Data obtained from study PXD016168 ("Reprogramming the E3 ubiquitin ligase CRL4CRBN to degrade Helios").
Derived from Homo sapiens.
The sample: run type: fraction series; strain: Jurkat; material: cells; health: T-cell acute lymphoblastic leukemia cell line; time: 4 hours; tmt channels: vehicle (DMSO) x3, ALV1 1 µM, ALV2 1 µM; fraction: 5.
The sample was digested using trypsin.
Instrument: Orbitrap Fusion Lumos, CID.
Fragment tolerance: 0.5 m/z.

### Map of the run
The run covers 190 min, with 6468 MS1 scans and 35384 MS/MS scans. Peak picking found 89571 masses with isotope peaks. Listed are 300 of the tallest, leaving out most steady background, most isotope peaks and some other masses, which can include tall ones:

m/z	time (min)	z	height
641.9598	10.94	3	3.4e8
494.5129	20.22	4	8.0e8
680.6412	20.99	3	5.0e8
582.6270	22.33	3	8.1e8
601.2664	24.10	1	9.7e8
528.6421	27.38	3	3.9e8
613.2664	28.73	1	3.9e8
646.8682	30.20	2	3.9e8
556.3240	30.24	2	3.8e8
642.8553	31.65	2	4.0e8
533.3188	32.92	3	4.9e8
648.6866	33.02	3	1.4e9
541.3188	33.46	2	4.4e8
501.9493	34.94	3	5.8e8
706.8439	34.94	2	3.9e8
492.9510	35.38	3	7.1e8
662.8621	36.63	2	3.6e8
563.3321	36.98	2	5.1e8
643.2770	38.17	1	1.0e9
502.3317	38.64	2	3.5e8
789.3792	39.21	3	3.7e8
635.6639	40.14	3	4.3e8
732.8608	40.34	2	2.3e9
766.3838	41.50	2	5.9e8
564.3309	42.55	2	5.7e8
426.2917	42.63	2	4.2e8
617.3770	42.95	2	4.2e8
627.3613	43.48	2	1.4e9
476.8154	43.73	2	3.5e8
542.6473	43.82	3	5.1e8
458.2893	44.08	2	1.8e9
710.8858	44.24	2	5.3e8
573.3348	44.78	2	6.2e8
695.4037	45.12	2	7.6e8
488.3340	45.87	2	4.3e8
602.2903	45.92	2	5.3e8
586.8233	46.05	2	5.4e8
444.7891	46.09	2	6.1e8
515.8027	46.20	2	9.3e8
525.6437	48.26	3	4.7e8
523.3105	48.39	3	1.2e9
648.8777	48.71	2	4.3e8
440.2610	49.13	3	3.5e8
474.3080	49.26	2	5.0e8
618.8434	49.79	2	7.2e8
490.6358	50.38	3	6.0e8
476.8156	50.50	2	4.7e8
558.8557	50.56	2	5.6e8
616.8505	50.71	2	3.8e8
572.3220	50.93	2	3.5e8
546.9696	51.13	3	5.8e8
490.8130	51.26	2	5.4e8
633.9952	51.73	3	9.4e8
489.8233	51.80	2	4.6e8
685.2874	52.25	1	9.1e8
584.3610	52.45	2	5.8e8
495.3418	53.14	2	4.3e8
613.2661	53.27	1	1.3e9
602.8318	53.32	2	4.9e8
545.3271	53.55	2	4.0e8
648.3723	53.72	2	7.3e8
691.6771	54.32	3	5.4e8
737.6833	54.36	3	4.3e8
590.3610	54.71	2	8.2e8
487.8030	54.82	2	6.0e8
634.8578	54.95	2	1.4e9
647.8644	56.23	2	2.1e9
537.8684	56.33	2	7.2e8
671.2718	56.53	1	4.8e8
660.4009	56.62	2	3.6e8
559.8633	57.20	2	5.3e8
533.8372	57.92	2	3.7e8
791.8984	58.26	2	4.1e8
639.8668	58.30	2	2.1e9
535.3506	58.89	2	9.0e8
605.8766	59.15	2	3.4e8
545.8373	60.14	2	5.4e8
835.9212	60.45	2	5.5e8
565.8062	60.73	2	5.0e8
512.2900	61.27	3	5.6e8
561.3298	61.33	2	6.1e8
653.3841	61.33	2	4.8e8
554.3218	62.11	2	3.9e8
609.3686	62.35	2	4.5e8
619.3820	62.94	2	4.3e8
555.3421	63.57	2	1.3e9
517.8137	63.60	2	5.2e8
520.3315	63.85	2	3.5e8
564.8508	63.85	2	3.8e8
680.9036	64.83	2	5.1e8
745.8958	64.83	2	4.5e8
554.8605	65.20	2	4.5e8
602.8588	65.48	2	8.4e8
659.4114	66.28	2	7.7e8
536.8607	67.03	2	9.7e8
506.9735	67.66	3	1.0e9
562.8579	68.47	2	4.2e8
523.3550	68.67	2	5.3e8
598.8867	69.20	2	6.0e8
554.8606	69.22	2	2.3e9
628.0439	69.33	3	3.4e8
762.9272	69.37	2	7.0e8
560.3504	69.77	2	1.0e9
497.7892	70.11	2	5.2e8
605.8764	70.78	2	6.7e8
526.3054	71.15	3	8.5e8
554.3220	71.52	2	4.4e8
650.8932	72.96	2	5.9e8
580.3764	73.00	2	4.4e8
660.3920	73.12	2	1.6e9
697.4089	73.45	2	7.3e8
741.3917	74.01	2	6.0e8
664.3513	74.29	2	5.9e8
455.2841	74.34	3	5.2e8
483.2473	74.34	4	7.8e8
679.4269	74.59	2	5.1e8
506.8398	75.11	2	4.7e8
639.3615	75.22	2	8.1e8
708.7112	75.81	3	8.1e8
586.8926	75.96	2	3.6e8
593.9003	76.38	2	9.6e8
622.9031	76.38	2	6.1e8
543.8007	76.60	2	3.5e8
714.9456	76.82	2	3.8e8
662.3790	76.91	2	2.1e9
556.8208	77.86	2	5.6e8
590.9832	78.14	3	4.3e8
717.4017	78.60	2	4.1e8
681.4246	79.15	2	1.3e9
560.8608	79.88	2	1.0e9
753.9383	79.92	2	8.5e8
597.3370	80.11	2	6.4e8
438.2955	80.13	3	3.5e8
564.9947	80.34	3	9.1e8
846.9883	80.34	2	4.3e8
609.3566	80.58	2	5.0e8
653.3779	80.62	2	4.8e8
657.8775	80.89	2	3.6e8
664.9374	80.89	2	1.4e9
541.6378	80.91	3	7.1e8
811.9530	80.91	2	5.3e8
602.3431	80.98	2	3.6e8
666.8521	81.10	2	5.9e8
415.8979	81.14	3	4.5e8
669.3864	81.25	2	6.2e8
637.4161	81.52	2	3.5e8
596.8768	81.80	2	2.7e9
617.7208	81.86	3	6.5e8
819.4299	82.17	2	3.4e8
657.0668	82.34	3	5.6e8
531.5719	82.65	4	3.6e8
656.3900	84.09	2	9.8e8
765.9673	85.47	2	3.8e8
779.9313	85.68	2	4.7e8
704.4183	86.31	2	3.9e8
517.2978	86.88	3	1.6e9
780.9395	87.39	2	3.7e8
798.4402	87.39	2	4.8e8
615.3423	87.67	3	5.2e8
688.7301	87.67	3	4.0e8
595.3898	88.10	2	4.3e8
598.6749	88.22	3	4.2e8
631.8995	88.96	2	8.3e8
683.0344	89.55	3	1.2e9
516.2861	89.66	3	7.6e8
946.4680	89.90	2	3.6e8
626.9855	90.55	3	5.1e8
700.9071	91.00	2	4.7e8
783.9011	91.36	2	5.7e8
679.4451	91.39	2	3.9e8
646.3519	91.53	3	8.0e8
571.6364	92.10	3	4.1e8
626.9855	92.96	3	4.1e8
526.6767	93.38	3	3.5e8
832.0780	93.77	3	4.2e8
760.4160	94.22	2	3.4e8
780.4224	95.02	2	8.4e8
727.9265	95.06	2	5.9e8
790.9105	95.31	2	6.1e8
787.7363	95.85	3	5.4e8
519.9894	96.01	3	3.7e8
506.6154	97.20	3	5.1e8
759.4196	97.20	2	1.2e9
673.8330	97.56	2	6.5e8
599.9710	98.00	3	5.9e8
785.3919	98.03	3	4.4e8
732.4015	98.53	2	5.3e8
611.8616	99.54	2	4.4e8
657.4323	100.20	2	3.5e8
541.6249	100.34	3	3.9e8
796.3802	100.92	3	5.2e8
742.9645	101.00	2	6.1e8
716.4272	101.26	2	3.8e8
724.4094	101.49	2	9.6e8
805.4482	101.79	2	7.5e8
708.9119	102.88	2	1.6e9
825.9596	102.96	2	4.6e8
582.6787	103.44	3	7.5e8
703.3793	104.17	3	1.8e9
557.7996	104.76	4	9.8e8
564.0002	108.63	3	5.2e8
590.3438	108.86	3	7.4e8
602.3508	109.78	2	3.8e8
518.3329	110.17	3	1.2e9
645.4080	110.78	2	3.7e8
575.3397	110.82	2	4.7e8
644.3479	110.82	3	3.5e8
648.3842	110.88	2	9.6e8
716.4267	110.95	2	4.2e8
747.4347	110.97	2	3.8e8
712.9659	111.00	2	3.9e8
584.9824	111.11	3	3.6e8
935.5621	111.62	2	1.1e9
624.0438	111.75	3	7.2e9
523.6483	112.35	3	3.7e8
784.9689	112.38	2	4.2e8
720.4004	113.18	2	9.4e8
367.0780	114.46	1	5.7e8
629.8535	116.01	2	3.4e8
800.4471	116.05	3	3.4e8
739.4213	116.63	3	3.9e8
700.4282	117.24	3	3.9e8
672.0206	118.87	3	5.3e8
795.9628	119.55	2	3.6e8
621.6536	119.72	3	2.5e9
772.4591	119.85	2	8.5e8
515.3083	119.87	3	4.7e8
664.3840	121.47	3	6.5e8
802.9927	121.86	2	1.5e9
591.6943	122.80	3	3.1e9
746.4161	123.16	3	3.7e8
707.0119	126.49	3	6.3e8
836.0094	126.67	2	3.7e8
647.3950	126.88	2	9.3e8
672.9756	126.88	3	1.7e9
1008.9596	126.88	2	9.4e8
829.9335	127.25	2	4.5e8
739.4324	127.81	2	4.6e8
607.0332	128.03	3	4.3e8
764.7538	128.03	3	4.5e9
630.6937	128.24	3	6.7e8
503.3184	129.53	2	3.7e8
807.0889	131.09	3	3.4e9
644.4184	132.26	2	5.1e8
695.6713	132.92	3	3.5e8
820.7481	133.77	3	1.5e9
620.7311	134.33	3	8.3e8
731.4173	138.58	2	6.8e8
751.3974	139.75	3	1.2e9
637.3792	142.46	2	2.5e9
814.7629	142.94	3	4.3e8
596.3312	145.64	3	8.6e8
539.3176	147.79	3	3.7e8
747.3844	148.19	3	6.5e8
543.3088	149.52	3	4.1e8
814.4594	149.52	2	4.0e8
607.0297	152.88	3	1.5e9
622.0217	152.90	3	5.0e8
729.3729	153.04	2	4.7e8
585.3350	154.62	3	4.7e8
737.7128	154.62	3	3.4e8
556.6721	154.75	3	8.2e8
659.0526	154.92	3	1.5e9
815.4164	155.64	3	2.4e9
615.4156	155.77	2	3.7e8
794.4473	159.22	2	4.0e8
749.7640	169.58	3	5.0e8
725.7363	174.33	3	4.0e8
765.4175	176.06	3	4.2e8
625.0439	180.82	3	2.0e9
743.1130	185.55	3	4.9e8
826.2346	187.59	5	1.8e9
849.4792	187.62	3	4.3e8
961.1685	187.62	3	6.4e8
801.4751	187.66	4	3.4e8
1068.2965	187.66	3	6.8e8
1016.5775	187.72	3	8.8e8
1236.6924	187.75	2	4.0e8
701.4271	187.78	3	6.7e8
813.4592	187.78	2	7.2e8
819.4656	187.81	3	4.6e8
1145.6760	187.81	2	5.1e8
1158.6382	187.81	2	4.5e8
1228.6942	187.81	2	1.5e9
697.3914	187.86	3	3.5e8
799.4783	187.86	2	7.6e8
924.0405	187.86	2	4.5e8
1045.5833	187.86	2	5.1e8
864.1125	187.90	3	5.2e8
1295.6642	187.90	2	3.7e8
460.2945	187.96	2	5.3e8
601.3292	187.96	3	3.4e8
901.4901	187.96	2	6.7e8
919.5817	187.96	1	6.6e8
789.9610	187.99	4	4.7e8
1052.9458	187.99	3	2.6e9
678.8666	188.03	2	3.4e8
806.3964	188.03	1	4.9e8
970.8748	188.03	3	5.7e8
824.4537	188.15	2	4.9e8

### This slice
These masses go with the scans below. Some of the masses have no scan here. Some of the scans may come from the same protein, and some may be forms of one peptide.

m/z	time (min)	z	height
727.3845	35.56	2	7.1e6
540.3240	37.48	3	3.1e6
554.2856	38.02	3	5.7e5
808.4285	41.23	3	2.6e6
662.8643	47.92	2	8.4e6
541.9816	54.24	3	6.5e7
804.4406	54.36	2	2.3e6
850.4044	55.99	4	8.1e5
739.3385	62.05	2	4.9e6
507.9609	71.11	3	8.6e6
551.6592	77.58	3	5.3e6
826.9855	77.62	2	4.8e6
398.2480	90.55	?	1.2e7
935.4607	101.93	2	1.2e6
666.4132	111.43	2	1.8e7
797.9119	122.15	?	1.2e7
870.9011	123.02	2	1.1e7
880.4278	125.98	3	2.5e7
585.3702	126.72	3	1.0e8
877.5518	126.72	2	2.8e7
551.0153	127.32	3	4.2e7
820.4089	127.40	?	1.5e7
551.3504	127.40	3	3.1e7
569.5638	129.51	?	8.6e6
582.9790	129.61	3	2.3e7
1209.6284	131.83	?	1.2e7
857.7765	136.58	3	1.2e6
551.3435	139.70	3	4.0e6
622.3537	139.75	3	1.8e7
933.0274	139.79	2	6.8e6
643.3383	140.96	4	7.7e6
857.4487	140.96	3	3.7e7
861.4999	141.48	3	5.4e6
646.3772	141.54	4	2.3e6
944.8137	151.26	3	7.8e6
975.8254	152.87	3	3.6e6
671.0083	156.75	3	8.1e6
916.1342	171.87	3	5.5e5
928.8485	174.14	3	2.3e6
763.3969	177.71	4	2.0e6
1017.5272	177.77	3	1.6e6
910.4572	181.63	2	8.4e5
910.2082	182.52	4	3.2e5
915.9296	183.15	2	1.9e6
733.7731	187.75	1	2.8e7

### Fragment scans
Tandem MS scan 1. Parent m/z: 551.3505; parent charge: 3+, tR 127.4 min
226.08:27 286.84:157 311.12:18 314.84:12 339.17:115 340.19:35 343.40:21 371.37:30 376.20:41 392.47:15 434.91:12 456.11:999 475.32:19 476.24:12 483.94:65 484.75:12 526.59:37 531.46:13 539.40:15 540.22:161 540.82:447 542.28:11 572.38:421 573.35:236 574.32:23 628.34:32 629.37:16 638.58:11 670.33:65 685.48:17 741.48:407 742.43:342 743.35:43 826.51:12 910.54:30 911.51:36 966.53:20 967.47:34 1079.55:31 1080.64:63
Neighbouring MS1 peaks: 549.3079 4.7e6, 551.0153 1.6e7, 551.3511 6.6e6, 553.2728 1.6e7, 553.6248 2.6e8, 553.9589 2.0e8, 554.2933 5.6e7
Proposed sequence: (tmt)-LNNGIPQIPVK(tmt) with an M+1 precursor
Confidence: 99%
Peak identities:
376.20: y1 +K(tmt)
475.32: y2 +V
572.38: y3 +P
286.84: y3++
685.48: y4 +I
910.54: y6 +PQ
456.11: y6++
1080.64: y8 +GI
628.34: b4
741.48: b5 +I
371.37: b5++
966.53: b7 +PQ
483.94: b7++
1079.55: b8 +I
540.22: b8++
629.37: b4 isotope

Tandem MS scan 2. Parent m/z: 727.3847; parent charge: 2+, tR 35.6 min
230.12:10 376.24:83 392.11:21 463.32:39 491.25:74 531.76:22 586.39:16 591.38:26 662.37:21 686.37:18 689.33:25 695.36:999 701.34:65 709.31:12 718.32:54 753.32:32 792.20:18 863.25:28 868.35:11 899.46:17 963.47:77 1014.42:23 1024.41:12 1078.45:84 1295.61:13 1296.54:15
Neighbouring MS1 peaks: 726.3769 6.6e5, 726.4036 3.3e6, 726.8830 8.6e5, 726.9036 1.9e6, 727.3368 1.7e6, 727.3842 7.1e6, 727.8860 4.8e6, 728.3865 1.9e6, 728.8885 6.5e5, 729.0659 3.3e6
Proposed sequence: (tmt)-SLGVDM(ox)DDK(tmt)
Confidence: 99%
Peak identities:
376.24: y1 +K(tmt)
491.25: y2 +D
753.32: y4 +M(ox)D
868.35: y5 +D
1024.41: y7 +GV
586.39: b4
701.34: b5 +D
963.47: b7 +M(ox)D
1078.45: b8 +D
718.32: prec-H2O++

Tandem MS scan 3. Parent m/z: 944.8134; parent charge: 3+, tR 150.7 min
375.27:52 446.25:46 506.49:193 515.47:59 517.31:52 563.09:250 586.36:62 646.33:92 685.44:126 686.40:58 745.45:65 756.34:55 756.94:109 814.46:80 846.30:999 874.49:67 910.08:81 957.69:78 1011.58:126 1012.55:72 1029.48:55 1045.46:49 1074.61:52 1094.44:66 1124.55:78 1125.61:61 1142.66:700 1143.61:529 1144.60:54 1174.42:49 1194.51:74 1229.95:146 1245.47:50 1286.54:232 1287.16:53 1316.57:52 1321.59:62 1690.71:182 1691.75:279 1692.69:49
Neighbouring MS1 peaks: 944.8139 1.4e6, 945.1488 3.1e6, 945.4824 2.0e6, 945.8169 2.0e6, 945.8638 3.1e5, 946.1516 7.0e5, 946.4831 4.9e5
Proposed sequence: (tmt)-ENLVEQSIPSNAC(cam)SSLEVEAAISR
Confidence: 99%
Peak identities:
375.27: y3 +ISR
446.25: y4 +A
517.31: y5 +A
646.33: y6 +E
745.45: y7 +V
874.49: y8 +E
1321.59: y12
1690.71: y16
846.30: y16++
586.36: b3 +(tmt)-ENL
685.44: b4 +V
814.46: b5 +E
1029.48: b7 +QS
1142.66: b8 +I
756.34: b12++
1229.95: b21++
1286.54: b22++ +I
1011.58: b7-H2O
686.40: b4 isotope
1143.61: b8 isotope

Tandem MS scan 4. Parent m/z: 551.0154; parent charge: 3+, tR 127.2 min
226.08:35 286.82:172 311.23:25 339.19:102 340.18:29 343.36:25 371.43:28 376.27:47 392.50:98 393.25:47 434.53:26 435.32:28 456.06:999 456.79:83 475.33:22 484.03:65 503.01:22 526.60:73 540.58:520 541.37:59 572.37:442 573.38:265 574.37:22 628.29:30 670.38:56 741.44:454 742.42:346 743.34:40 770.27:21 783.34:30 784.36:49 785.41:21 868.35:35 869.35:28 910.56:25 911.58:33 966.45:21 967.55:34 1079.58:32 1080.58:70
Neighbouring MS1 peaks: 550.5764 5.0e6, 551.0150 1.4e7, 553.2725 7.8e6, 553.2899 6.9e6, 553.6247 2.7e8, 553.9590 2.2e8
Proposed sequence: (tmt)-LNNGIPQIPVK(tmt)
Confidence: 99%
Peak identities:
376.27: y1 +K(tmt)
475.33: y2 +V
572.37: y3 +P
286.82: y3++
910.56: y6 +PQI
456.06: y6++
1080.58: y8 +GI
628.29: b4
741.44: b5 +I
371.43: b5++
966.45: b7 +PQ
1079.58: b8 +I
540.58: b8++ or y8++

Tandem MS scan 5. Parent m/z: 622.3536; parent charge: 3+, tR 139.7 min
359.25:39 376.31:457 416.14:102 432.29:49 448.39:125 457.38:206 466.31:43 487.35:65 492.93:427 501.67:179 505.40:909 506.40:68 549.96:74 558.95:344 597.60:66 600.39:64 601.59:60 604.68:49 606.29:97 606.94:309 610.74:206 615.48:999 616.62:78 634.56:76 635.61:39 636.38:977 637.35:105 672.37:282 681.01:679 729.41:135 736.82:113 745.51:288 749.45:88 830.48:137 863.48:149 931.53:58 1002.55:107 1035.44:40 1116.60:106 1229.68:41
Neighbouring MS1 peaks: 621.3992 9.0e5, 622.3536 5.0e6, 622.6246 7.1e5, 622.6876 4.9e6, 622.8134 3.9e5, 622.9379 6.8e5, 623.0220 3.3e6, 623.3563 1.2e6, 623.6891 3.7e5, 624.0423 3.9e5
Proposed sequence: (tmt)-ELGSLTTANLMEK(tmt)
Confidence: 99%
Peak identities:
376.31: y1 +K(tmt)
505.40: y2 +E
636.38: y3 +M
749.45: y4 +L
863.48: y5 +N
432.29: y5++
1035.44: y7 +TA
359.25: b1 +(tmt)-E
729.41: b5
830.48: b6 +T
416.14: b6++
931.53: b7 +T
466.31: b7++
1002.55: b8 +A
501.67: b8++
1116.60: b9 +N
558.95: b9++
1229.68: b10 +L
615.48: b10++
681.01: b11++ +M
745.51: b12++ +E
487.35: y2-H2O
457.38: b7-H2O++
492.93: b8-H2O++
549.96: b9-H2O++
606.29: b10-H2O++
506.40: y2 isotope
637.35: y3 isotope

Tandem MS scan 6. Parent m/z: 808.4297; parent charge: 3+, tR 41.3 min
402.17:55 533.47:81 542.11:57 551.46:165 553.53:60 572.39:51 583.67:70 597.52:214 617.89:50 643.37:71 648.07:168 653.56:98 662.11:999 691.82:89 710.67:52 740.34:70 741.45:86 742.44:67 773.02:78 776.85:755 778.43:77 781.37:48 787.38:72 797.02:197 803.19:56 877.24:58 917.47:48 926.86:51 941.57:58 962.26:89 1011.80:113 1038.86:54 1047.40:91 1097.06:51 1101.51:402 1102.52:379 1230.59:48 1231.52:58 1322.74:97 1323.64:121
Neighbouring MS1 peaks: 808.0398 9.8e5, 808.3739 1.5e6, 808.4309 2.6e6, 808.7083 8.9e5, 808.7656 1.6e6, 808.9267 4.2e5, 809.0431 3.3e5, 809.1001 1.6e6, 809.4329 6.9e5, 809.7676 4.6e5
Proposed sequence: (tmt)-RPLQGVANQEPSNC(cam)AAVAVGR
Confidence: 99%
Peak identities:
572.39: y6
643.37: y7 +A
917.47: y9 +NC(cam)
1101.51: y11 +PS
551.46: y11++
1230.59: y12 +E
781.37: b5
533.47: b8++ +VAN
597.52: b9++ +Q
1322.74: b10 +E
662.11: b10++
710.67: b11++ +P
1011.80: b17++
1047.40: b18++ +A
962.26: b16++ or y19-H2O++

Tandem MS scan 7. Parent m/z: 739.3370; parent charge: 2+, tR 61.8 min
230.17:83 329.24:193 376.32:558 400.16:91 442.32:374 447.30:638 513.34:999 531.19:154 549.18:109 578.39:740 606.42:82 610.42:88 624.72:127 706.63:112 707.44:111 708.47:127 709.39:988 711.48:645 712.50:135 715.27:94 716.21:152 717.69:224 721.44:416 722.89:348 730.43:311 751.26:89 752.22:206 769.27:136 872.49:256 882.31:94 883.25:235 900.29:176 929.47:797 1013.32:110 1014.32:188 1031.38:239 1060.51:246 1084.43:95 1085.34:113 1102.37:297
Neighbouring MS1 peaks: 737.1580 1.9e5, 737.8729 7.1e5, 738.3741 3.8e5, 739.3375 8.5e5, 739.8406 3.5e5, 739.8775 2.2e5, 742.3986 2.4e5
Proposed sequence: unassigned

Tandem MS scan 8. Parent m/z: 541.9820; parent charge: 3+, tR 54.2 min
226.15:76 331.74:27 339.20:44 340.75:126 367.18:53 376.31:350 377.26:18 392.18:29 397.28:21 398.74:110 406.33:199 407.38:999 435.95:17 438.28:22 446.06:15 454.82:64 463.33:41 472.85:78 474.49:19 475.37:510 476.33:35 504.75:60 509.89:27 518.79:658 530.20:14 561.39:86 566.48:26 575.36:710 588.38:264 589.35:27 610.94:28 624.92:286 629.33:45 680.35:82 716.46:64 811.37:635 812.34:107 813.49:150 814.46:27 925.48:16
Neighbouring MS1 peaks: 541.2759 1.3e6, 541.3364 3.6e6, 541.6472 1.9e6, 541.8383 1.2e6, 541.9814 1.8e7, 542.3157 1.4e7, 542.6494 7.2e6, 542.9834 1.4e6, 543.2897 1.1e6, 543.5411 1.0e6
Proposed sequence: (tmt)-HPSEMPQLVK(tmt)
Confidence: 99%
Peak identities:
376.31: y1 +K(tmt)
475.37: y2 +V
588.38: y3 +L
716.46: y4 +Q
813.49: y5 +P
407.38: y5++
472.85: y6++ +M
629.33: y9++ +PSE
367.18: b1 +(tmt)-H
680.35: b4 +PSE
340.75: b4++
811.37: b5 +M
406.33: b5++
454.82: b6++ +P
518.79: b7++ +Q
575.36: b8++ +L
624.92: b9++ +V
397.28: b5-H2O++
509.89: b7-H2O++
339.20: a1
398.74: y5-NH3++ or y5-H2O++
377.26: y1 isotope
476.33: y2 isotope
589.35: y3 isotope
812.34: b5 isotope
814.46: y5 isotope

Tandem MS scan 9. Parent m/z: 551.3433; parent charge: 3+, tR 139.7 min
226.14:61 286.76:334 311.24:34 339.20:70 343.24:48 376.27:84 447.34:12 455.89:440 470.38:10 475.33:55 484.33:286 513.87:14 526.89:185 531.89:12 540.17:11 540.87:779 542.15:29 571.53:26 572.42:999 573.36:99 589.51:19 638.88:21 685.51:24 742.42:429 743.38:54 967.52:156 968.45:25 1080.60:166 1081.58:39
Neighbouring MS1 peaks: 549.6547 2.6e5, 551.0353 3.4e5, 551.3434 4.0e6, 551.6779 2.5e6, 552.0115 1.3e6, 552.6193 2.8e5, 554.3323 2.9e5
Proposed sequence: unidentified

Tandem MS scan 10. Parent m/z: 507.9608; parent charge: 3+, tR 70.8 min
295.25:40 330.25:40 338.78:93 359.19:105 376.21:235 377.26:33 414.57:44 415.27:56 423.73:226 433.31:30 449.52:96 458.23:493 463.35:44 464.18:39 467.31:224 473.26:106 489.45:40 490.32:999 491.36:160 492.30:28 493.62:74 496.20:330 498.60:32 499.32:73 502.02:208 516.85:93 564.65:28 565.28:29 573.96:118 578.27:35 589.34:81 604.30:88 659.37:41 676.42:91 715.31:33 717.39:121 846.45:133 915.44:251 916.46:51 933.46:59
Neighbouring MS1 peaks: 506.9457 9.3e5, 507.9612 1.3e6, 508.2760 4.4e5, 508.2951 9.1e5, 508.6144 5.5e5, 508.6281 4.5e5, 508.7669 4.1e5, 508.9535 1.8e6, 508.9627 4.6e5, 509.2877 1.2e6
Proposed sequence: (tmt)-YPNLESVNK(tmt)
Confidence: 99%
Peak identities:
376.21: y1 +K(tmt)
490.32: y2 +N
589.34: y3 +V
295.25: y3++
676.42: y4 +S
338.78: y4++
604.30: b3 +(tmt)-YPN
717.39: b4 +L
846.45: b5 +E
423.73: b5++
933.46: b6 +S
467.31: b6++
573.96: b8++ +VN
659.37: y4-NH3
915.44: b6-H2O
458.23: b6-H2O++
359.19: b4++ or y1-NH3
473.26: y2-NH3 or b2-NH3
516.85: y7++ or b7++
502.02: prec-H2O+++
377.26: y1 isotope
491.36: y2 isotope

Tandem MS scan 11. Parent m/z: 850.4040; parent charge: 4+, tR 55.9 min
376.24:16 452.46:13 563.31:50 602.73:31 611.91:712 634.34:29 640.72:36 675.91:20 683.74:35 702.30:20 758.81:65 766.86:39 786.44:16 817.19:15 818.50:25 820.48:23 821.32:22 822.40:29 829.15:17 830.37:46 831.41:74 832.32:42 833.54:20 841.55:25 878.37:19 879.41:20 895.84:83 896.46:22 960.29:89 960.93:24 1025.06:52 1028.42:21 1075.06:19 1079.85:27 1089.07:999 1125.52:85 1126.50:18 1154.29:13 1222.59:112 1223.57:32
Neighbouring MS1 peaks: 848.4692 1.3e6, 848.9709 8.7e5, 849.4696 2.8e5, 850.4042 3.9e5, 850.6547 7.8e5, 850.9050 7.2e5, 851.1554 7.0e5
Proposed sequence: (tmt)-K(tmt)WENEEEEEEEEQPPPTPVSGEEGR
Confidence: 90%
Peak identities:
634.34: y6
830.37: y8 +PV
1028.42: y10 +PT
1125.52: y11 +P
563.31: y11++
1222.59: y12 +P
611.91: y12++
675.91: y13++ +Q
702.30: b7++
766.86: b8++ +E
831.41: b9++ +E
895.84: b10++ +E
960.29: b11++ +E
1025.06: b12++ +E
1089.07: b13++ +Q
602.73: y12-H2O++
1126.50: y11 isotope
1223.57: y12 isotope

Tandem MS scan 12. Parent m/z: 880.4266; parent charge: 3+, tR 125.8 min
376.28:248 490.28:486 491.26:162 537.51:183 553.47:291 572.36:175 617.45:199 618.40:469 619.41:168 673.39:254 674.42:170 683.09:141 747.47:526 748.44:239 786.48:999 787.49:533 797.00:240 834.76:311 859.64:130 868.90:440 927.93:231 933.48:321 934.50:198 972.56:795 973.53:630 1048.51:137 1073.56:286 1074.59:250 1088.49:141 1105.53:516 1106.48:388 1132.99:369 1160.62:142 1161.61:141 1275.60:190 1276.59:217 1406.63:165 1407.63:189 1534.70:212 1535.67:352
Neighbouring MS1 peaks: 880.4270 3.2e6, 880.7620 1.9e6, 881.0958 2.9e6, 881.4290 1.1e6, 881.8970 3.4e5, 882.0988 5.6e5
Proposed sequence: (tmt)-DNLTLWTSDMQGDGEEQNK(tmt)
Confidence: 99%
Peak identities:
376.28: y1 +K(tmt)
490.28: y2 +N
618.40: y3 +Q
747.47: y4 +E
933.48: y6 +GE
1048.51: y7 +D
1105.53: y8 +G
553.47: y8++
617.45: y9++ +Q
683.09: y10++ +M
834.76: y13++ +TSD
572.36: b3 +(tmt)-DNL
673.39: b4 +T
786.48: b5 +L
972.56: b6 +W
1073.56: b7 +T
537.51: b7++
1160.62: b8 +S
1275.60: b9 +D
1406.63: b10 +M
1534.70: b11 +Q
1132.99: b18++
1088.49: y8-NH3
491.26: y2 isotope
619.41: y3 isotope
748.44: y4 isotope
787.49: b5 isotope
934.50: y6 isotope
973.53: b6 isotope
1106.48: y8 isotope

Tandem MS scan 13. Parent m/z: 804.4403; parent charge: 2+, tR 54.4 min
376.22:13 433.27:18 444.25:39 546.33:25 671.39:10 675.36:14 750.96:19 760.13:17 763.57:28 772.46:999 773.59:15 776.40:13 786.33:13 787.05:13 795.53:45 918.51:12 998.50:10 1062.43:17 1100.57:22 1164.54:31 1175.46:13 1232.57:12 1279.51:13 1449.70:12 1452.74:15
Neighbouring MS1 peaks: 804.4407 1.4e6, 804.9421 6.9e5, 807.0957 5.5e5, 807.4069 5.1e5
Proposed sequence: (tmt)-VDM(ox)VNEEIGK(tmt)
Confidence: 90%
Peak identities:
376.22: y1 +K(tmt)
433.27: y2 +G
546.33: y3 +I
675.36: y4 +E
1164.54: y8
444.25: b2 +(tmt)-VD
1062.43: b7
1232.57: b9 +IG
795.53: prec-H2O++

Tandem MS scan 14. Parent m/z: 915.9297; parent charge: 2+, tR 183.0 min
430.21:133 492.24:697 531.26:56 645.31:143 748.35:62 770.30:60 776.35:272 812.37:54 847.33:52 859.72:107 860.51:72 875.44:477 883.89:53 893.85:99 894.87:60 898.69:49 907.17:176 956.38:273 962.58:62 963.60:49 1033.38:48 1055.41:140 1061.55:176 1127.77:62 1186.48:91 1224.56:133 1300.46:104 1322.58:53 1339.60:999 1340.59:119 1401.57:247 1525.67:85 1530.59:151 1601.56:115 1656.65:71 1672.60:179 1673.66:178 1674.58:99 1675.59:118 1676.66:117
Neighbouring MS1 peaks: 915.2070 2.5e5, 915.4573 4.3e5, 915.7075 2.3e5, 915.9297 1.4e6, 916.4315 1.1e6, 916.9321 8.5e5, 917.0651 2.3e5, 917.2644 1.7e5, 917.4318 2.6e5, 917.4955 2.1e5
Proposed sequence: (tmt)-AETNMVWYDWMR
Confidence: 99%
Peak identities:
492.24: y3 +WMR
770.30: y5 +YD
956.38: y6 +W
1055.41: y7 +V
1186.48: y8 +M
1300.46: y9 +N
1401.57: y10 +T
1530.59: y11 +E
430.21: b2 +(tmt)-AE
531.26: b3 +T
645.31: b4 +N
776.35: b5 +M
875.44: b6 +V
1061.55: b7 +W
1224.56: b8 +Y
1339.60: b9 +D
1525.67: b10 +W
1656.65: b11 +M
1322.58: b9-NH3
748.35: a5
847.33: a6
907.17: prec-H2O++
1340.59: b9 isotope

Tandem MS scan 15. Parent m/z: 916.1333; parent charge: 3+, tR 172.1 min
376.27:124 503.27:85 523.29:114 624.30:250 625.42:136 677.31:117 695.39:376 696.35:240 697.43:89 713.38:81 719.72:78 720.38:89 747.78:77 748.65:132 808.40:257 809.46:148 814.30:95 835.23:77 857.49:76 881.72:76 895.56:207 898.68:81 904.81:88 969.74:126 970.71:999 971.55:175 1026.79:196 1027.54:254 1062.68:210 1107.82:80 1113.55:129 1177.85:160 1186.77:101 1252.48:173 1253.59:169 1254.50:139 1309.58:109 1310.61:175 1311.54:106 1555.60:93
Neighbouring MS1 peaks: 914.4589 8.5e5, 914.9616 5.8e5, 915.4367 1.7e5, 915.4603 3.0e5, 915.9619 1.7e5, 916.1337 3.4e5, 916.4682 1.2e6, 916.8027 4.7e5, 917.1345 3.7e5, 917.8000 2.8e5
Proposed sequence: (tmt)-GESPLTDC(cam)YGPFSGQLIATM(ox)K(tmt)
Confidence: 99%
Peak identities:
376.27: y1 +K(tmt)
523.29: y2 +M(ox)
624.30: y3 +T
695.39: y4 +A
808.40: y5 +I
719.72: y11++
747.78: y12++ +G
503.27: b3 +(tmt)-GES
713.38: b5 +PL
814.30: b6 +T
1252.48: b9 +DC(cam)Y
1309.58: b10 +G
969.74: b16++
1026.79: b17++ +I
677.31: y4-H2O
1113.55: y18-H2O++
625.42: y3 isotope
809.46: y5 isotope
1253.59: b9 isotope

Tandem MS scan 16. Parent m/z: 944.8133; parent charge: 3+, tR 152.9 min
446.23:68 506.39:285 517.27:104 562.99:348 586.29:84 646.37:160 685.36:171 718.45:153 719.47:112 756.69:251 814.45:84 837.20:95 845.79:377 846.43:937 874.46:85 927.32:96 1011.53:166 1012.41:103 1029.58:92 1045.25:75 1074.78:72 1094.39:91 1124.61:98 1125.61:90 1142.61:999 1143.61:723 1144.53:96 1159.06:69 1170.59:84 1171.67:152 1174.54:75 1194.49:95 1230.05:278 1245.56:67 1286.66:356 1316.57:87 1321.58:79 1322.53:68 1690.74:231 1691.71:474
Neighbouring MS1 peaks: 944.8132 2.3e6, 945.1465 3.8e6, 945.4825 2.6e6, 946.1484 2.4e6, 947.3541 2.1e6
Same precursor as scan 3, but 2 min later. The peaks in common include that scan's b12++, b21++, y4, y5, y6, y8, y12 and y16.
Proposed sequence: (tmt)-ENLVEQSIPSNAC(cam)SSLEVEAAISR
Confidence: 90%
Peak identities:
446.23: y4
517.27: y5 +A
646.37: y6 +E
874.46: y8 +EV
1321.58: y12
1690.74: y16
845.79: y16++
1074.78: y20++
586.29: b3 +(tmt)-ENL
685.36: b4 +V
814.45: b5 +E
1029.58: b7 +QS
1142.61: b8 +I
756.69: b12++
1094.39: b18++
1159.06: b19++ +E
1194.49: b20++ +A
1230.05: b21++ +A
1171.67: y22-H2O++
1011.53: b7-H2O
1012.41: b7-H2O isotope
1143.61: b8 isotope
1322.53: y12 isotope

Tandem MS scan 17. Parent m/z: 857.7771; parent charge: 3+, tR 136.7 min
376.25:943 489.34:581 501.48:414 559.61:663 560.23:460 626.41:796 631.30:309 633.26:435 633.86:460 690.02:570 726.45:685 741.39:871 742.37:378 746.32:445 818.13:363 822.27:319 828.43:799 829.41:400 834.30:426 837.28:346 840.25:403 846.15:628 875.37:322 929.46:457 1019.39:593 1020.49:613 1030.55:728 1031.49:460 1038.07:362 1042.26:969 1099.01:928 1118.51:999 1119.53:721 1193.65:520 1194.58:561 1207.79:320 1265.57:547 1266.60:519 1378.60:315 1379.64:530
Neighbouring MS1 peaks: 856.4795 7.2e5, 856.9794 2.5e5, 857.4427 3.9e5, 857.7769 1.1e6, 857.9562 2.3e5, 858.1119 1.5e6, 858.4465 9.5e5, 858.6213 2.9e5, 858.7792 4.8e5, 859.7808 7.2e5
Proposed sequence: (tmt)-SGAWDESGVFIYTTSN(deam)HIK(tmt)
Confidence: 98%
Peak identities:
376.25: y1 +K(tmt)
489.34: y2 +I
626.41: y3 +H
741.39: y4 +N(deam)
828.43: y5 +S
929.46: y6 +T
1030.55: y7 +T
1193.65: y8 +Y
631.30: b4
746.32: b5 +D
875.37: b6 +E
1019.39: b8 +SG
1118.51: b9 +V
559.61: b9++
1265.57: b10 +F
633.26: b10++
1378.60: b11 +I
690.02: b11++
822.27: b13++ +YT
1042.26: b17++
1099.01: b18++ +I
742.37: y4 isotope
829.41: y5 isotope
1031.49: y7 isotope
1119.53: b9 isotope
1266.60: b10 isotope

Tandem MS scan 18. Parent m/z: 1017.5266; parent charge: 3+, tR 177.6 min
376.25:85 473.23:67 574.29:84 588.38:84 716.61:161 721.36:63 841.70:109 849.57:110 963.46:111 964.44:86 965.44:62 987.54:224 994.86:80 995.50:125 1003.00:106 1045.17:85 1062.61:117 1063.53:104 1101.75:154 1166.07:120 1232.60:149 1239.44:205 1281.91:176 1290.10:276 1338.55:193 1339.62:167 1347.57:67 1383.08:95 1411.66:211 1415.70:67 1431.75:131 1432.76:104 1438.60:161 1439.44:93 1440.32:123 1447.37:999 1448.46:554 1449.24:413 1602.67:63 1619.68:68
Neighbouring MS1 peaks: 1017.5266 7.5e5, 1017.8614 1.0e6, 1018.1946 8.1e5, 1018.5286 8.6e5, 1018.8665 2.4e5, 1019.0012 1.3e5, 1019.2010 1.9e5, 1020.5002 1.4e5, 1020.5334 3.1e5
Proposed sequence: (tmt)-GSVTFQNVC(cam)FSYPC(cam)RPGFEVLK(tmt)
Confidence: 99%
Peak identities:
376.25: y1 +K(tmt)
588.38: y3 +VL
1431.75: y10
716.61: y10++
841.70: y12++ +SY
994.86: y14++ +C(cam)F
1101.75: y16++ +NV
1166.07: y17++ +Q
1239.44: y18++ +F
1290.10: y19++ +T
1383.08: y21++ +SV
473.23: b3 +(tmt)-GSV
574.29: b4 +T
721.36: b5 +F
849.57: b6 +Q
963.46: b7 +N
1062.61: b8 +V
1619.68: b12
1281.91: b20++
1338.55: b21++ +L
1438.60: b11-H2O
1602.67: b12-NH3
964.44: b7 isotope
1432.76: y10 isotope
1439.44: b11-H2O isotope

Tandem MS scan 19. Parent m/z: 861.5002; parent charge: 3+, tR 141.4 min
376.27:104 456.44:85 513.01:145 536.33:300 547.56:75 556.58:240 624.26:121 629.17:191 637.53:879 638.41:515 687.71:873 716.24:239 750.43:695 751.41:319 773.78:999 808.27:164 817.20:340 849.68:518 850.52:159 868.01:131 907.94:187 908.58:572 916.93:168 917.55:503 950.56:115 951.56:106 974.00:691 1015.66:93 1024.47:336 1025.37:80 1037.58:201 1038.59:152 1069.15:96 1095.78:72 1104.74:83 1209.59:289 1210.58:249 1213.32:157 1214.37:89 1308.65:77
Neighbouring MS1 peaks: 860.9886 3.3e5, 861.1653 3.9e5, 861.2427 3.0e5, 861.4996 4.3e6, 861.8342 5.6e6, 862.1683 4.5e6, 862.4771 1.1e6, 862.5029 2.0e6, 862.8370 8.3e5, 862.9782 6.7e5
Proposed sequence: (tmt)-NK(tmt)PLISYVGDSTVLTC(cam)K(tmt)
Confidence: 99%
Peak identities:
376.27: y1 +K(tmt)
536.33: y2 +C(cam)
637.53: y3 +T
750.43: y4 +L
849.68: y5 +V
950.56: y6 +T
1037.58: y7 +S
1209.59: y9 +GD
1308.65: y10 +V
456.44: b4++
513.01: b5++ +I
556.58: b6++ +S
687.71: b8++ +YV
716.24: b9++ +G
773.78: b10++ +D
817.20: b11++ +S
916.93: b13++ +TV
974.00: b14++ +L
1024.47: b15++ +T
547.56: b6-H2O++
907.94: b13-H2O++
751.41: y4 isotope
850.52: y5 isotope
1038.59: y7 isotope
1210.58: y9 isotope

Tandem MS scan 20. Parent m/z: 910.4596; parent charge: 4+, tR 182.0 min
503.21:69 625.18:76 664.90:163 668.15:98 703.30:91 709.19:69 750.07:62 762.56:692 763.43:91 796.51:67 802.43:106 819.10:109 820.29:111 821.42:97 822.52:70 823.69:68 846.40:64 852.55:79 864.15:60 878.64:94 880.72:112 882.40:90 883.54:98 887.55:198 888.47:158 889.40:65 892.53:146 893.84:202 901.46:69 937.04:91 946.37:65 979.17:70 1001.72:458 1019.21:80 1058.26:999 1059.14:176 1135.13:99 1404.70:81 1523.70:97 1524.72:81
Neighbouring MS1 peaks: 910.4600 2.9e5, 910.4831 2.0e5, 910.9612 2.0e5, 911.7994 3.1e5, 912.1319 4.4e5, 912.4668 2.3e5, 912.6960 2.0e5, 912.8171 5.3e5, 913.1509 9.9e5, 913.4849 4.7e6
Proposed sequence: (tmt)-QAVMSAQHFVSTEQVELPGPGQWVVAEC(cam)PAR with an M+1 precursor
Confidence: 90%
Peak identities:
503.21: y4
703.30: y6 +AE
802.43: y7 +V
901.46: y8 +V
1523.70: y14
762.56: y14++
819.10: y15++ +L
883.54: y16++ +E
664.90: b10++
887.55: b14++
937.04: b15++ +V
1001.72: b16++ +E
1058.26: b17++ +L
1135.13: b19++ +PG
1524.72: y14 isotope

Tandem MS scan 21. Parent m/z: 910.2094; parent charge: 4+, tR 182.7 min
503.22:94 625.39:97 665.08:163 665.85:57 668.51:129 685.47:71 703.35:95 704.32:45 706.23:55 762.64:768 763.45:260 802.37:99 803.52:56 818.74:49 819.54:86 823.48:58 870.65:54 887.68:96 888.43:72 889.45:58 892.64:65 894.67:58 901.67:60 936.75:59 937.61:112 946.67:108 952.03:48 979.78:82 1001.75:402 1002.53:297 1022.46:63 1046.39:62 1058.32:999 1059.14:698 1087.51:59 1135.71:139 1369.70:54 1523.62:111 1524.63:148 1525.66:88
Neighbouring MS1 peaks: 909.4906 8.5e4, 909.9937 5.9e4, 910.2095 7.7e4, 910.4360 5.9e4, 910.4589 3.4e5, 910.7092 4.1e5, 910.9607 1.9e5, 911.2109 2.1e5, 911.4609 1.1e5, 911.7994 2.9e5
Proposed sequence: (tmt)-QAVMSAQHFVSTEQVELPGPGQWVVAEC(cam)PAR
Confidence: 90%
Peak identities:
503.22: y4
703.35: y6 +AE
802.37: y7 +V
901.67: y8 +V
1087.51: y9 +W
1369.70: y12 +PGQ
1523.62: y14 +PG
762.64: y14++
818.74: y15++ +L
665.08: b10++
823.48: b13++ +STE
887.68: b14++ +Q
1001.75: b16++ +VE
1058.32: b17++ +L
704.32: y6 isotope
803.52: y7 isotope

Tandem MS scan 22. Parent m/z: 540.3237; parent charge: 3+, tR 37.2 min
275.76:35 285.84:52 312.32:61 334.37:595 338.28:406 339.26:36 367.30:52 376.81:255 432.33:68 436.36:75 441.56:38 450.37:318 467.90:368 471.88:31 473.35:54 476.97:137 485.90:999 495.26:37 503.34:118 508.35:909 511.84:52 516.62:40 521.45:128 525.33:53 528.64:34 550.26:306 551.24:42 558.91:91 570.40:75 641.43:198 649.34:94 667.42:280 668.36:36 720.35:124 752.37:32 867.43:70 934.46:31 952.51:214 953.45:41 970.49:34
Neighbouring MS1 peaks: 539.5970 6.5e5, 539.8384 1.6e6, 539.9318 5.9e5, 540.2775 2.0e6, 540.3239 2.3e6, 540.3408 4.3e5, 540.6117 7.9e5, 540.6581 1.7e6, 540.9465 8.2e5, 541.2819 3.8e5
Proposed sequence: (tmt)-SSVPPPSAPPPK(tmt)
Confidence: 75%
Peak identities:
473.35: y2 +PK(tmt)
570.40: y3 +P
285.84: y3++
667.42: y4 +P
334.37: y4++
558.91: y9++
503.34: b3 +(tmt)-SSV
952.51: b8
476.97: b8++
525.33: b9++ +P
649.34: y4-H2O
432.33: b7-H2O++
467.90: b8-H2O++
668.36: y4 isotope
953.45: b8 isotope

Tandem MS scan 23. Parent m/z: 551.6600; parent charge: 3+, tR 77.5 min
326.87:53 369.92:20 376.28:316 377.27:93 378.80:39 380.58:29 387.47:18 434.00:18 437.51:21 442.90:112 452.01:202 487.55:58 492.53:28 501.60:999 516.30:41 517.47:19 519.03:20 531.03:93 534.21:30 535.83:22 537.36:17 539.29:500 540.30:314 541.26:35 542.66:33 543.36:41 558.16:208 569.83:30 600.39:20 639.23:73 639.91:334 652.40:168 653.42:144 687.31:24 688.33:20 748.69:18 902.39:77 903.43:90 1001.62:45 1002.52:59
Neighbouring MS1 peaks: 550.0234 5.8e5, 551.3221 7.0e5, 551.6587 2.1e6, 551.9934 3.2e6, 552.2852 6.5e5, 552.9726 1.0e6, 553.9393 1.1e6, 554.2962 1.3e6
Proposed sequence: (tmt)-IQESSQVLYK(tmt)
Confidence: 99%
Peak identities:
376.28: y1 +K(tmt)
539.29: y2 +Y
652.40: y3 +L
326.87: y3++
600.39: b3 +(tmt)-IQE
687.31: b4 +S
902.39: b6 +SQ
452.01: b6++
1001.62: b7 +V
501.60: b7++
558.16: b8++ +L
378.80: b5-H2O++
442.90: b6-H2O++
377.27: y1 isotope

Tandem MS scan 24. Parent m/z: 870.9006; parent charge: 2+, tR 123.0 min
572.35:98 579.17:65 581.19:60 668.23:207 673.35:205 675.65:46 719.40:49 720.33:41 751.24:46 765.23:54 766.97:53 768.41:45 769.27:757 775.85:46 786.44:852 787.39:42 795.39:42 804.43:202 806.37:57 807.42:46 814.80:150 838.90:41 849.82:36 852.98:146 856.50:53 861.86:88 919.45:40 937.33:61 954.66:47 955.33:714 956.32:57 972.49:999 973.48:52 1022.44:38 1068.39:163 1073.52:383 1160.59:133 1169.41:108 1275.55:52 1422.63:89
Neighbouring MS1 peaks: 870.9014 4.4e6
Against scan 12, the neutral mass is about 898.47 Da lighter. Shared peaks include that scan's b3, b4, b5, b6, b7, b8 and b9.
Proposed sequence: (tmt)-DNLTLWTSDM(ox)QGD
Confidence: 99%
Peak identities:
581.19: y5
668.23: y6 +S
769.27: y7 +T
955.33: y8 +W
1068.39: y9 +L
1169.41: y10 +T
572.35: b3 +(tmt)-DNL
673.35: b4 +T
786.44: b5 +L
972.49: b6 +W
1073.52: b7 +T
1160.59: b8 +S
1275.55: b9 +D
1422.63: b10 +M(ox)
751.24: y7-H2O
937.33: y8-H2O
768.41: b5-H2O
861.86: prec-H2O++
787.39: b5 isotope
956.32: y8 isotope
973.48: b6 isotope

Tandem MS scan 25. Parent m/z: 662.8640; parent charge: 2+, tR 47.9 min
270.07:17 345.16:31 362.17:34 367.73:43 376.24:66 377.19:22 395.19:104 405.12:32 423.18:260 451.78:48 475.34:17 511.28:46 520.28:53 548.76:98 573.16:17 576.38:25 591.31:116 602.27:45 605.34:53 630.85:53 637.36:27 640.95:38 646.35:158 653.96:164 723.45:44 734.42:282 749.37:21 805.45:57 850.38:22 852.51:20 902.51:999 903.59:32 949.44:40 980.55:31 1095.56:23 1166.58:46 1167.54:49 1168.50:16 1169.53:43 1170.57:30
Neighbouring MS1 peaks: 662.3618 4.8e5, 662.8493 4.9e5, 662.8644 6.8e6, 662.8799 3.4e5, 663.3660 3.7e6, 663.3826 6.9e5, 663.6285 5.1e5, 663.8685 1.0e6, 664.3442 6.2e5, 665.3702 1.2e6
Proposed sequence: (tmt)-QDEM(ox)TVK(tmt)
Confidence: 85%
Peak identities:
376.24: y1 +K(tmt)
475.34: y2 +V
576.38: y3 +T
723.45: y4 +M(ox)
362.17: y4++
852.51: y5 +E
602.27: b3 +(tmt)-QDE
749.37: b4 +M(ox)
850.38: b5 +T
653.96: prec-H2O++
377.19: y1 isotope

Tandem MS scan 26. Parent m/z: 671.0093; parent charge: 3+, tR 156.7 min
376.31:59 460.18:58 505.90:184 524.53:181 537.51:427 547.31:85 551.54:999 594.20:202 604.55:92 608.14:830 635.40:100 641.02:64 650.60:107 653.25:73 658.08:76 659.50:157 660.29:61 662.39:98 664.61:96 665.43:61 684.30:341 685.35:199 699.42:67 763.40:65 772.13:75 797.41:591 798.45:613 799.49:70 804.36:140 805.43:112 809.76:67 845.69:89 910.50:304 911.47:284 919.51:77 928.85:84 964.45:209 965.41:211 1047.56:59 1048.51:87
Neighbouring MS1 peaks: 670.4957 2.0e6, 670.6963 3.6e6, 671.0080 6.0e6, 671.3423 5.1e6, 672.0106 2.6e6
Proposed sequence: (tmt)-MVSEQC(cam)HLLSQFFR
Confidence: 99%
Peak identities:
684.30: y5
797.41: y6 +L
910.50: y7 +L
1047.56: y8 +H
524.53: y8++
604.55: y9++ +C(cam)
460.18: b2 +(tmt)-MV
547.31: b3 +S
804.36: b5 +EQ
964.45: b6 +C(cam)
551.54: b7++ +H
608.14: b8++ +L
664.61: b9++ +L
772.13: b11++ +SQ
845.69: b12++ +F
659.50: y10-H2O++
685.35: y5 isotope

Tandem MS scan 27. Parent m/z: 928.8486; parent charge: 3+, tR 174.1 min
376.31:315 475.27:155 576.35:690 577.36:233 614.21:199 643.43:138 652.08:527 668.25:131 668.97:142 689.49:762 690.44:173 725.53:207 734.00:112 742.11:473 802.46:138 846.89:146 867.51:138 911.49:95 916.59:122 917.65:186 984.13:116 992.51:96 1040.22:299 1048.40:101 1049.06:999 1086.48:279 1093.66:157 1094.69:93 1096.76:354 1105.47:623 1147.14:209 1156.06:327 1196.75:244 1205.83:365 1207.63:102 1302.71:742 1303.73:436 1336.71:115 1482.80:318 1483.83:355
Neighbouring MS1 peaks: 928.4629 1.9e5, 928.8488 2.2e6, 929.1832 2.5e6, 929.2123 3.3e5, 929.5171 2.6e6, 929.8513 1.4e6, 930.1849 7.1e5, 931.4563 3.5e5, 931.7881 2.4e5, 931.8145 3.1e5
Proposed sequence: LSQERPGVLLNQFPC(cam)ENLLTVK(tmt)
Confidence: 99%
Peak identities:
376.31: y1 +K(tmt)
475.27: y2 +V
576.35: y3 +T
689.49: y4 +L
802.46: y5 +L
916.59: y6 +N
1302.71: y9 +PC(cam)E
652.08: y9++
725.53: y10++ +F
846.89: y12++ +NQ
1086.48: y17++
1336.71: y21++
614.21: b5
867.51: b8 +PGV
1093.66: b10 +LL
1207.63: b11 +N
668.25: b12++ +Q
1482.80: b13 +F
742.11: b13++
1048.40: b18++
1105.47: b19++ +L
1156.06: b20++ +T
577.36: y3 isotope
690.44: y4 isotope
1094.69: b10 isotope
1303.73: y9 isotope
1483.83: b13 isotope

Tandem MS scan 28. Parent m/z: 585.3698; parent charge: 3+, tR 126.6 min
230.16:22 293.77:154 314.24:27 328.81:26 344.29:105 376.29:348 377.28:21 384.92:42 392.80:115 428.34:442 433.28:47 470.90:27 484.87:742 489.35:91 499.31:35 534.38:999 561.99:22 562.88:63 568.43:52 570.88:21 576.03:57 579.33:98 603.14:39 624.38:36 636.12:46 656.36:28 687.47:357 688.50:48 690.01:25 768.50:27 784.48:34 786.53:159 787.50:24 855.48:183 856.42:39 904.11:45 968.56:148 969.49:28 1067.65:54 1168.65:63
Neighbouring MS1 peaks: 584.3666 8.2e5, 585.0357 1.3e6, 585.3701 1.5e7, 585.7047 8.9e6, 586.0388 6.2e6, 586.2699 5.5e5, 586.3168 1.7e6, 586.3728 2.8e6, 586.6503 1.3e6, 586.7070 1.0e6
Proposed sequence: (tmt)-ANLQQAIVTPLK(tmt)
Confidence: 99%
Peak identities:
376.29: y1 +K(tmt)
489.35: y2 +L
293.77: y3++ +P
687.47: y4 +T
344.29: y4++
786.53: y5 +V
656.36: b4
784.48: b5 +Q
392.80: b5++
855.48: b6 +A
428.34: b6++
968.56: b7 +I
484.87: b7++
1067.65: b8 +V
534.38: b8++
1168.65: b9 +T
690.01: b11++ +PL
568.43: y3-H2O
768.50: y5-H2O
576.03: b9-H2O++
624.38: b10-H2O++
579.33: prec-H2O+++
377.28: y1 isotope
688.50: y4 isotope
787.50: y5 isotope
856.42: b6 isotope
969.49: b7 isotope

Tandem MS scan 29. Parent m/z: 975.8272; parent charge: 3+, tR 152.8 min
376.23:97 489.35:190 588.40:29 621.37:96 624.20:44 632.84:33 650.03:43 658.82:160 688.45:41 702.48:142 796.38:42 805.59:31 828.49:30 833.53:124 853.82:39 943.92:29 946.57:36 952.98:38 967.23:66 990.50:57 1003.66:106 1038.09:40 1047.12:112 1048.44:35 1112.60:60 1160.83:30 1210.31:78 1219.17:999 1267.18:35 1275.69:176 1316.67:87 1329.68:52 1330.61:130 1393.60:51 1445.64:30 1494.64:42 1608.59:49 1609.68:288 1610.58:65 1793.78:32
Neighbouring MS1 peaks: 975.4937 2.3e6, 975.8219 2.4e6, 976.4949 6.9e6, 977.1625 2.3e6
Proposed sequence: no peptide assigned

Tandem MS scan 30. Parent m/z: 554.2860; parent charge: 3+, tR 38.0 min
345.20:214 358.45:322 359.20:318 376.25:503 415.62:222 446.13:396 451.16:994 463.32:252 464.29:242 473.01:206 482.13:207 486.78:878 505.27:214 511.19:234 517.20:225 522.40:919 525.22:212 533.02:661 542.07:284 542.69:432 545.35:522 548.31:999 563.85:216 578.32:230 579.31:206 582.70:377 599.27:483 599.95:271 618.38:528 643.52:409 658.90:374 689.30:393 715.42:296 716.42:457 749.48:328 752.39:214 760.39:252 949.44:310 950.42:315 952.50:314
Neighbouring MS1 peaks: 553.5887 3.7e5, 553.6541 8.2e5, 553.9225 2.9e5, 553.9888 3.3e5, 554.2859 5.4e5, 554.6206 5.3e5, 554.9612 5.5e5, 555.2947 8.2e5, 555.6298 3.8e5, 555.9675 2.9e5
Proposed sequence: (tmt)-HFAMNAAATAAAER
Confidence: 99%
Peak identities:
446.13: y4
517.20: y5 +A
618.38: y6 +T
689.30: y7 +A
345.20: y7++
760.39: y8 +A
716.42: b4
415.62: b5++ +N
451.16: b6++ +A
486.78: b7++ +A
522.40: b8++ +A
563.85: b9-H2O++
548.31: prec-H2O+++

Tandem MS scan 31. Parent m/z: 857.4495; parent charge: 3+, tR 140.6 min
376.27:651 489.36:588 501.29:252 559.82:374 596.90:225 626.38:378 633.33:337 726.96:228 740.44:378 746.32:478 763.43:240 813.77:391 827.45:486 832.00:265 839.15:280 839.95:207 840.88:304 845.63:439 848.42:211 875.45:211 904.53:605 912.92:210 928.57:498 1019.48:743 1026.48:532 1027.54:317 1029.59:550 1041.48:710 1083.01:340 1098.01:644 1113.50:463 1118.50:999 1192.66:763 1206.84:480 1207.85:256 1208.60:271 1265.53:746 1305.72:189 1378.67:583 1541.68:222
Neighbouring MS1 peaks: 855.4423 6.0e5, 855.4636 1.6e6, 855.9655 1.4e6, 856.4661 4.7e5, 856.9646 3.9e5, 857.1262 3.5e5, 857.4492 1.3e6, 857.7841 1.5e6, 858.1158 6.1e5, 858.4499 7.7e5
Compared with scan 17, this peptide measures about 0.98 Da lighter. The peaks in common include that scan's b9, b9++, b10, b10++, b11, y1, y2 and y3.
Proposed sequence: (tmt)-SGAWDESGVFIYTTSNHIK(tmt)
Confidence: 99%
Peak identities:
376.27: y1 +K(tmt)
489.36: y2 +I
626.38: y3 +H
740.44: y4 +N
827.45: y5 +S
928.57: y6 +T
1029.59: y7 +T
1192.66: y8 +Y
596.90: y8++
1305.72: y9 +I
726.96: y10++ +F
848.42: y13++ +SGV
912.92: y14++ +E
746.32: b5
875.45: b6 +E
1019.48: b8 +SG
1118.50: b9 +V
559.82: b9++
1265.53: b10 +F
633.33: b10++
1378.67: b11 +I
1541.68: b12 +Y
1041.48: b17++
1098.01: b18++ +I

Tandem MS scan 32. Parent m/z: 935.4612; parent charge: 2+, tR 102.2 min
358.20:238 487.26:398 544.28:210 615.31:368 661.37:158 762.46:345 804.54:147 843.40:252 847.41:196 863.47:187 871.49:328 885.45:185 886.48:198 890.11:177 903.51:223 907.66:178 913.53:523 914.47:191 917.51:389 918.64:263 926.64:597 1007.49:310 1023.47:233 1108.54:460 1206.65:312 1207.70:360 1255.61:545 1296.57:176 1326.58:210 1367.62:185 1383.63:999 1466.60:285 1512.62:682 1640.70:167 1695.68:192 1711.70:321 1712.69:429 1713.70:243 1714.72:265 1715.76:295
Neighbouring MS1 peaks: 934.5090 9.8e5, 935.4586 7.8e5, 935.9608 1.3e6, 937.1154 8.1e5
Proposed sequence: (tmt)-QEGAFTC(cam)WSAVTGAR
Confidence: 99%
Peak identities:
661.37: y7
847.41: y8 +W
1007.49: y9 +C(cam)
1108.54: y10 +T
1255.61: y11 +F
1326.58: y12 +A
1383.63: y13 +G
1512.62: y14 +E
358.20: b1 +(tmt)-Q
487.26: b2 +E
544.28: b3 +G
615.31: b4 +A
762.46: b5 +F
863.47: b6 +T
1023.47: b7 +C(cam)
1296.57: b9 +WS
1367.62: b10 +A
1466.60: b11 +V
1695.68: b14 +TGA
926.64: prec-H2O++

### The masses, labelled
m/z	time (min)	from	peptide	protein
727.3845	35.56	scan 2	(tmt)-SLGVDM(ox)DDK(tmt)	GTPBP4
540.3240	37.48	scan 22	(tmt)-SSVPPPSAPPPK(tmt) (uncertain)	NOLC1, if the peptide is right
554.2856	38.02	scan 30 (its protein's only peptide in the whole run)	(tmt)-HFAMNAAATAAAER	AMOTL1 (rests on one peptide)
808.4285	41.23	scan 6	(tmt)-RPLQGVANQEPSNC(cam)AAVAVGR	APEX2
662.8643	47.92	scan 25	(tmt)-QDEM(ox)TVK(tmt)	FCSK
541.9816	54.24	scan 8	(tmt)-HPSEMPQLVK(tmt)	EFL1
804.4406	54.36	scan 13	(tmt)-VDM(ox)VNEEIGK(tmt)	EFL1
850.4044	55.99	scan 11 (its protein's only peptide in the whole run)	(tmt)-K(tmt)WENEEEEEEEEQPPPTPVSGEEGR	HVCN1 (rests on one peptide)
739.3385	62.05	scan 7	unlabelled	-
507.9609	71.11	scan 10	(tmt)-YPNLESVNK(tmt)	ERBIN
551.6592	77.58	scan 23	(tmt)-IQESSQVLYK(tmt)	THADA
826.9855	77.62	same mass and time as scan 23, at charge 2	(tmt)-IQESSQVLYK(tmt)	THADA
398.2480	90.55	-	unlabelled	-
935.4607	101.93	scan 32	(tmt)-QEGAFTC(cam)WSAVTGAR	APEX2
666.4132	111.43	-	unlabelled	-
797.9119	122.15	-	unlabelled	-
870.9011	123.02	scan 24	(tmt)-DNLTLWTSDM(ox)QGD	YWHAE
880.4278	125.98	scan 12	(tmt)-DNLTLWTSDMQGDGEEQNK(tmt)	YWHAE
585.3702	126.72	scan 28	(tmt)-ANLQQAIVTPLK(tmt)	TPX2
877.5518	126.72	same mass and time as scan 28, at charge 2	(tmt)-ANLQQAIVTPLK(tmt)	TPX2
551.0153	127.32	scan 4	(tmt)-LNNGIPQIPVK(tmt)	YTHDC2
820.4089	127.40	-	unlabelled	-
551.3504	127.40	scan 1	(tmt)-LNNGIPQIPVK(tmt) with an M+1 precursor	YTHDC2
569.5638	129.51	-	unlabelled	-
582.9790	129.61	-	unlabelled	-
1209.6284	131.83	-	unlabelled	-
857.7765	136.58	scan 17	(tmt)-SGAWDESGVFIYTTSN(deam)HIK(tmt)	COPA
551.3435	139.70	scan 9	unlabelled	-
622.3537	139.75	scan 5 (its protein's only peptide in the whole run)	(tmt)-ELGSLTTANLMEK(tmt)	LIN52 (rests on one peptide)
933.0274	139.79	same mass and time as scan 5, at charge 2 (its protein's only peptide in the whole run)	(tmt)-ELGSLTTANLMEK(tmt)	LIN52 (rests on one peptide)
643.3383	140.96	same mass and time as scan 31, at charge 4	(tmt)-SGAWDESGVFIYTTSNHIK(tmt)	COPA
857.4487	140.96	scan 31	(tmt)-SGAWDESGVFIYTTSNHIK(tmt)	COPA
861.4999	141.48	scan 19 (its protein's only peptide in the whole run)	(tmt)-NK(tmt)PLISYVGDSTVLTC(cam)K(tmt)	EMB (rests on one peptide)
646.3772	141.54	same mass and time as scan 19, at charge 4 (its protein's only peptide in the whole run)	(tmt)-NK(tmt)PLISYVGDSTVLTC(cam)K(tmt)	EMB (rests on one peptide)
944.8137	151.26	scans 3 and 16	(tmt)-ENLVEQSIPSNAC(cam)SSLEVEAAISR	TPX2
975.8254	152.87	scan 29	unlabelled	-
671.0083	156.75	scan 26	(tmt)-MVSEQC(cam)HLLSQFFR	THADA
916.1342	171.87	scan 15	(tmt)-GESPLTDC(cam)YGPFSGQLIATM(ox)K(tmt)	EFL1
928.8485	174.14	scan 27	LSQERPGVLLNQFPC(cam)ENLLTVK(tmt)	TTLL12
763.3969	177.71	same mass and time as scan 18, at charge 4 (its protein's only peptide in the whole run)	(tmt)-GSVTFQNVC(cam)FSYPC(cam)RPGFEVLK(tmt)	ABCB8 (rests on one peptide)
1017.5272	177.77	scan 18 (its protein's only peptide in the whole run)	(tmt)-GSVTFQNVC(cam)FSYPC(cam)RPGFEVLK(tmt)	ABCB8 (rests on one peptide)
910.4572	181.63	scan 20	(tmt)-QAVMSAQHFVSTEQVELPGPGQWVVAEC(cam)PAR with an M+1 precursor	FCSK
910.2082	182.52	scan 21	(tmt)-QAVMSAQHFVSTEQVELPGPGQWVVAEC(cam)PAR	FCSK
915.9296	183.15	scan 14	(tmt)-AETNMVWYDWMR	XPNPEP3
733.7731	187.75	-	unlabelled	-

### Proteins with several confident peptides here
- Scans 3, 16 and 28: 2 peptides of Targeting protein for Xklp2 (TPX2, Q9ULW0). These scans cover residues 64-75 and 88-111 of its 747 residues.
- Scans 6 and 32: 2 peptides of DNA-(apurinic or apyrimidinic site) endonuclease 2 (APEX2, Q9UBZ4). These scans cover residues 14-34 and 254-268 of its 518 residues.
- Scans 8, 13 and 15: 3 peptides of Elongation factor-like GTPase 1 (EFL1, Q7Z2Z2). These scans cover residues 626-635, 702-711 and 946-966 of its 1120 residues.
- Scans 12 and 24: 2 peptides of 14-3-3 protein epsilon (YWHAE, P62258). These scans cover residues 226-244 of its 255 residues.
- Scans 20, 21 and 25: 2 peptides of L-fucose kinase (FCSK, Q8N0W3). These scans cover residues 684-714 and 768-774 of its 1084 residues.
- Scans 23 and 26: 2 peptides of tRNA (32-2'-O)-methyltransferase regulator THADA (THADA, Q6YHU6). These scans cover residues 693-702 and 1874-1887 of its 1953 residues.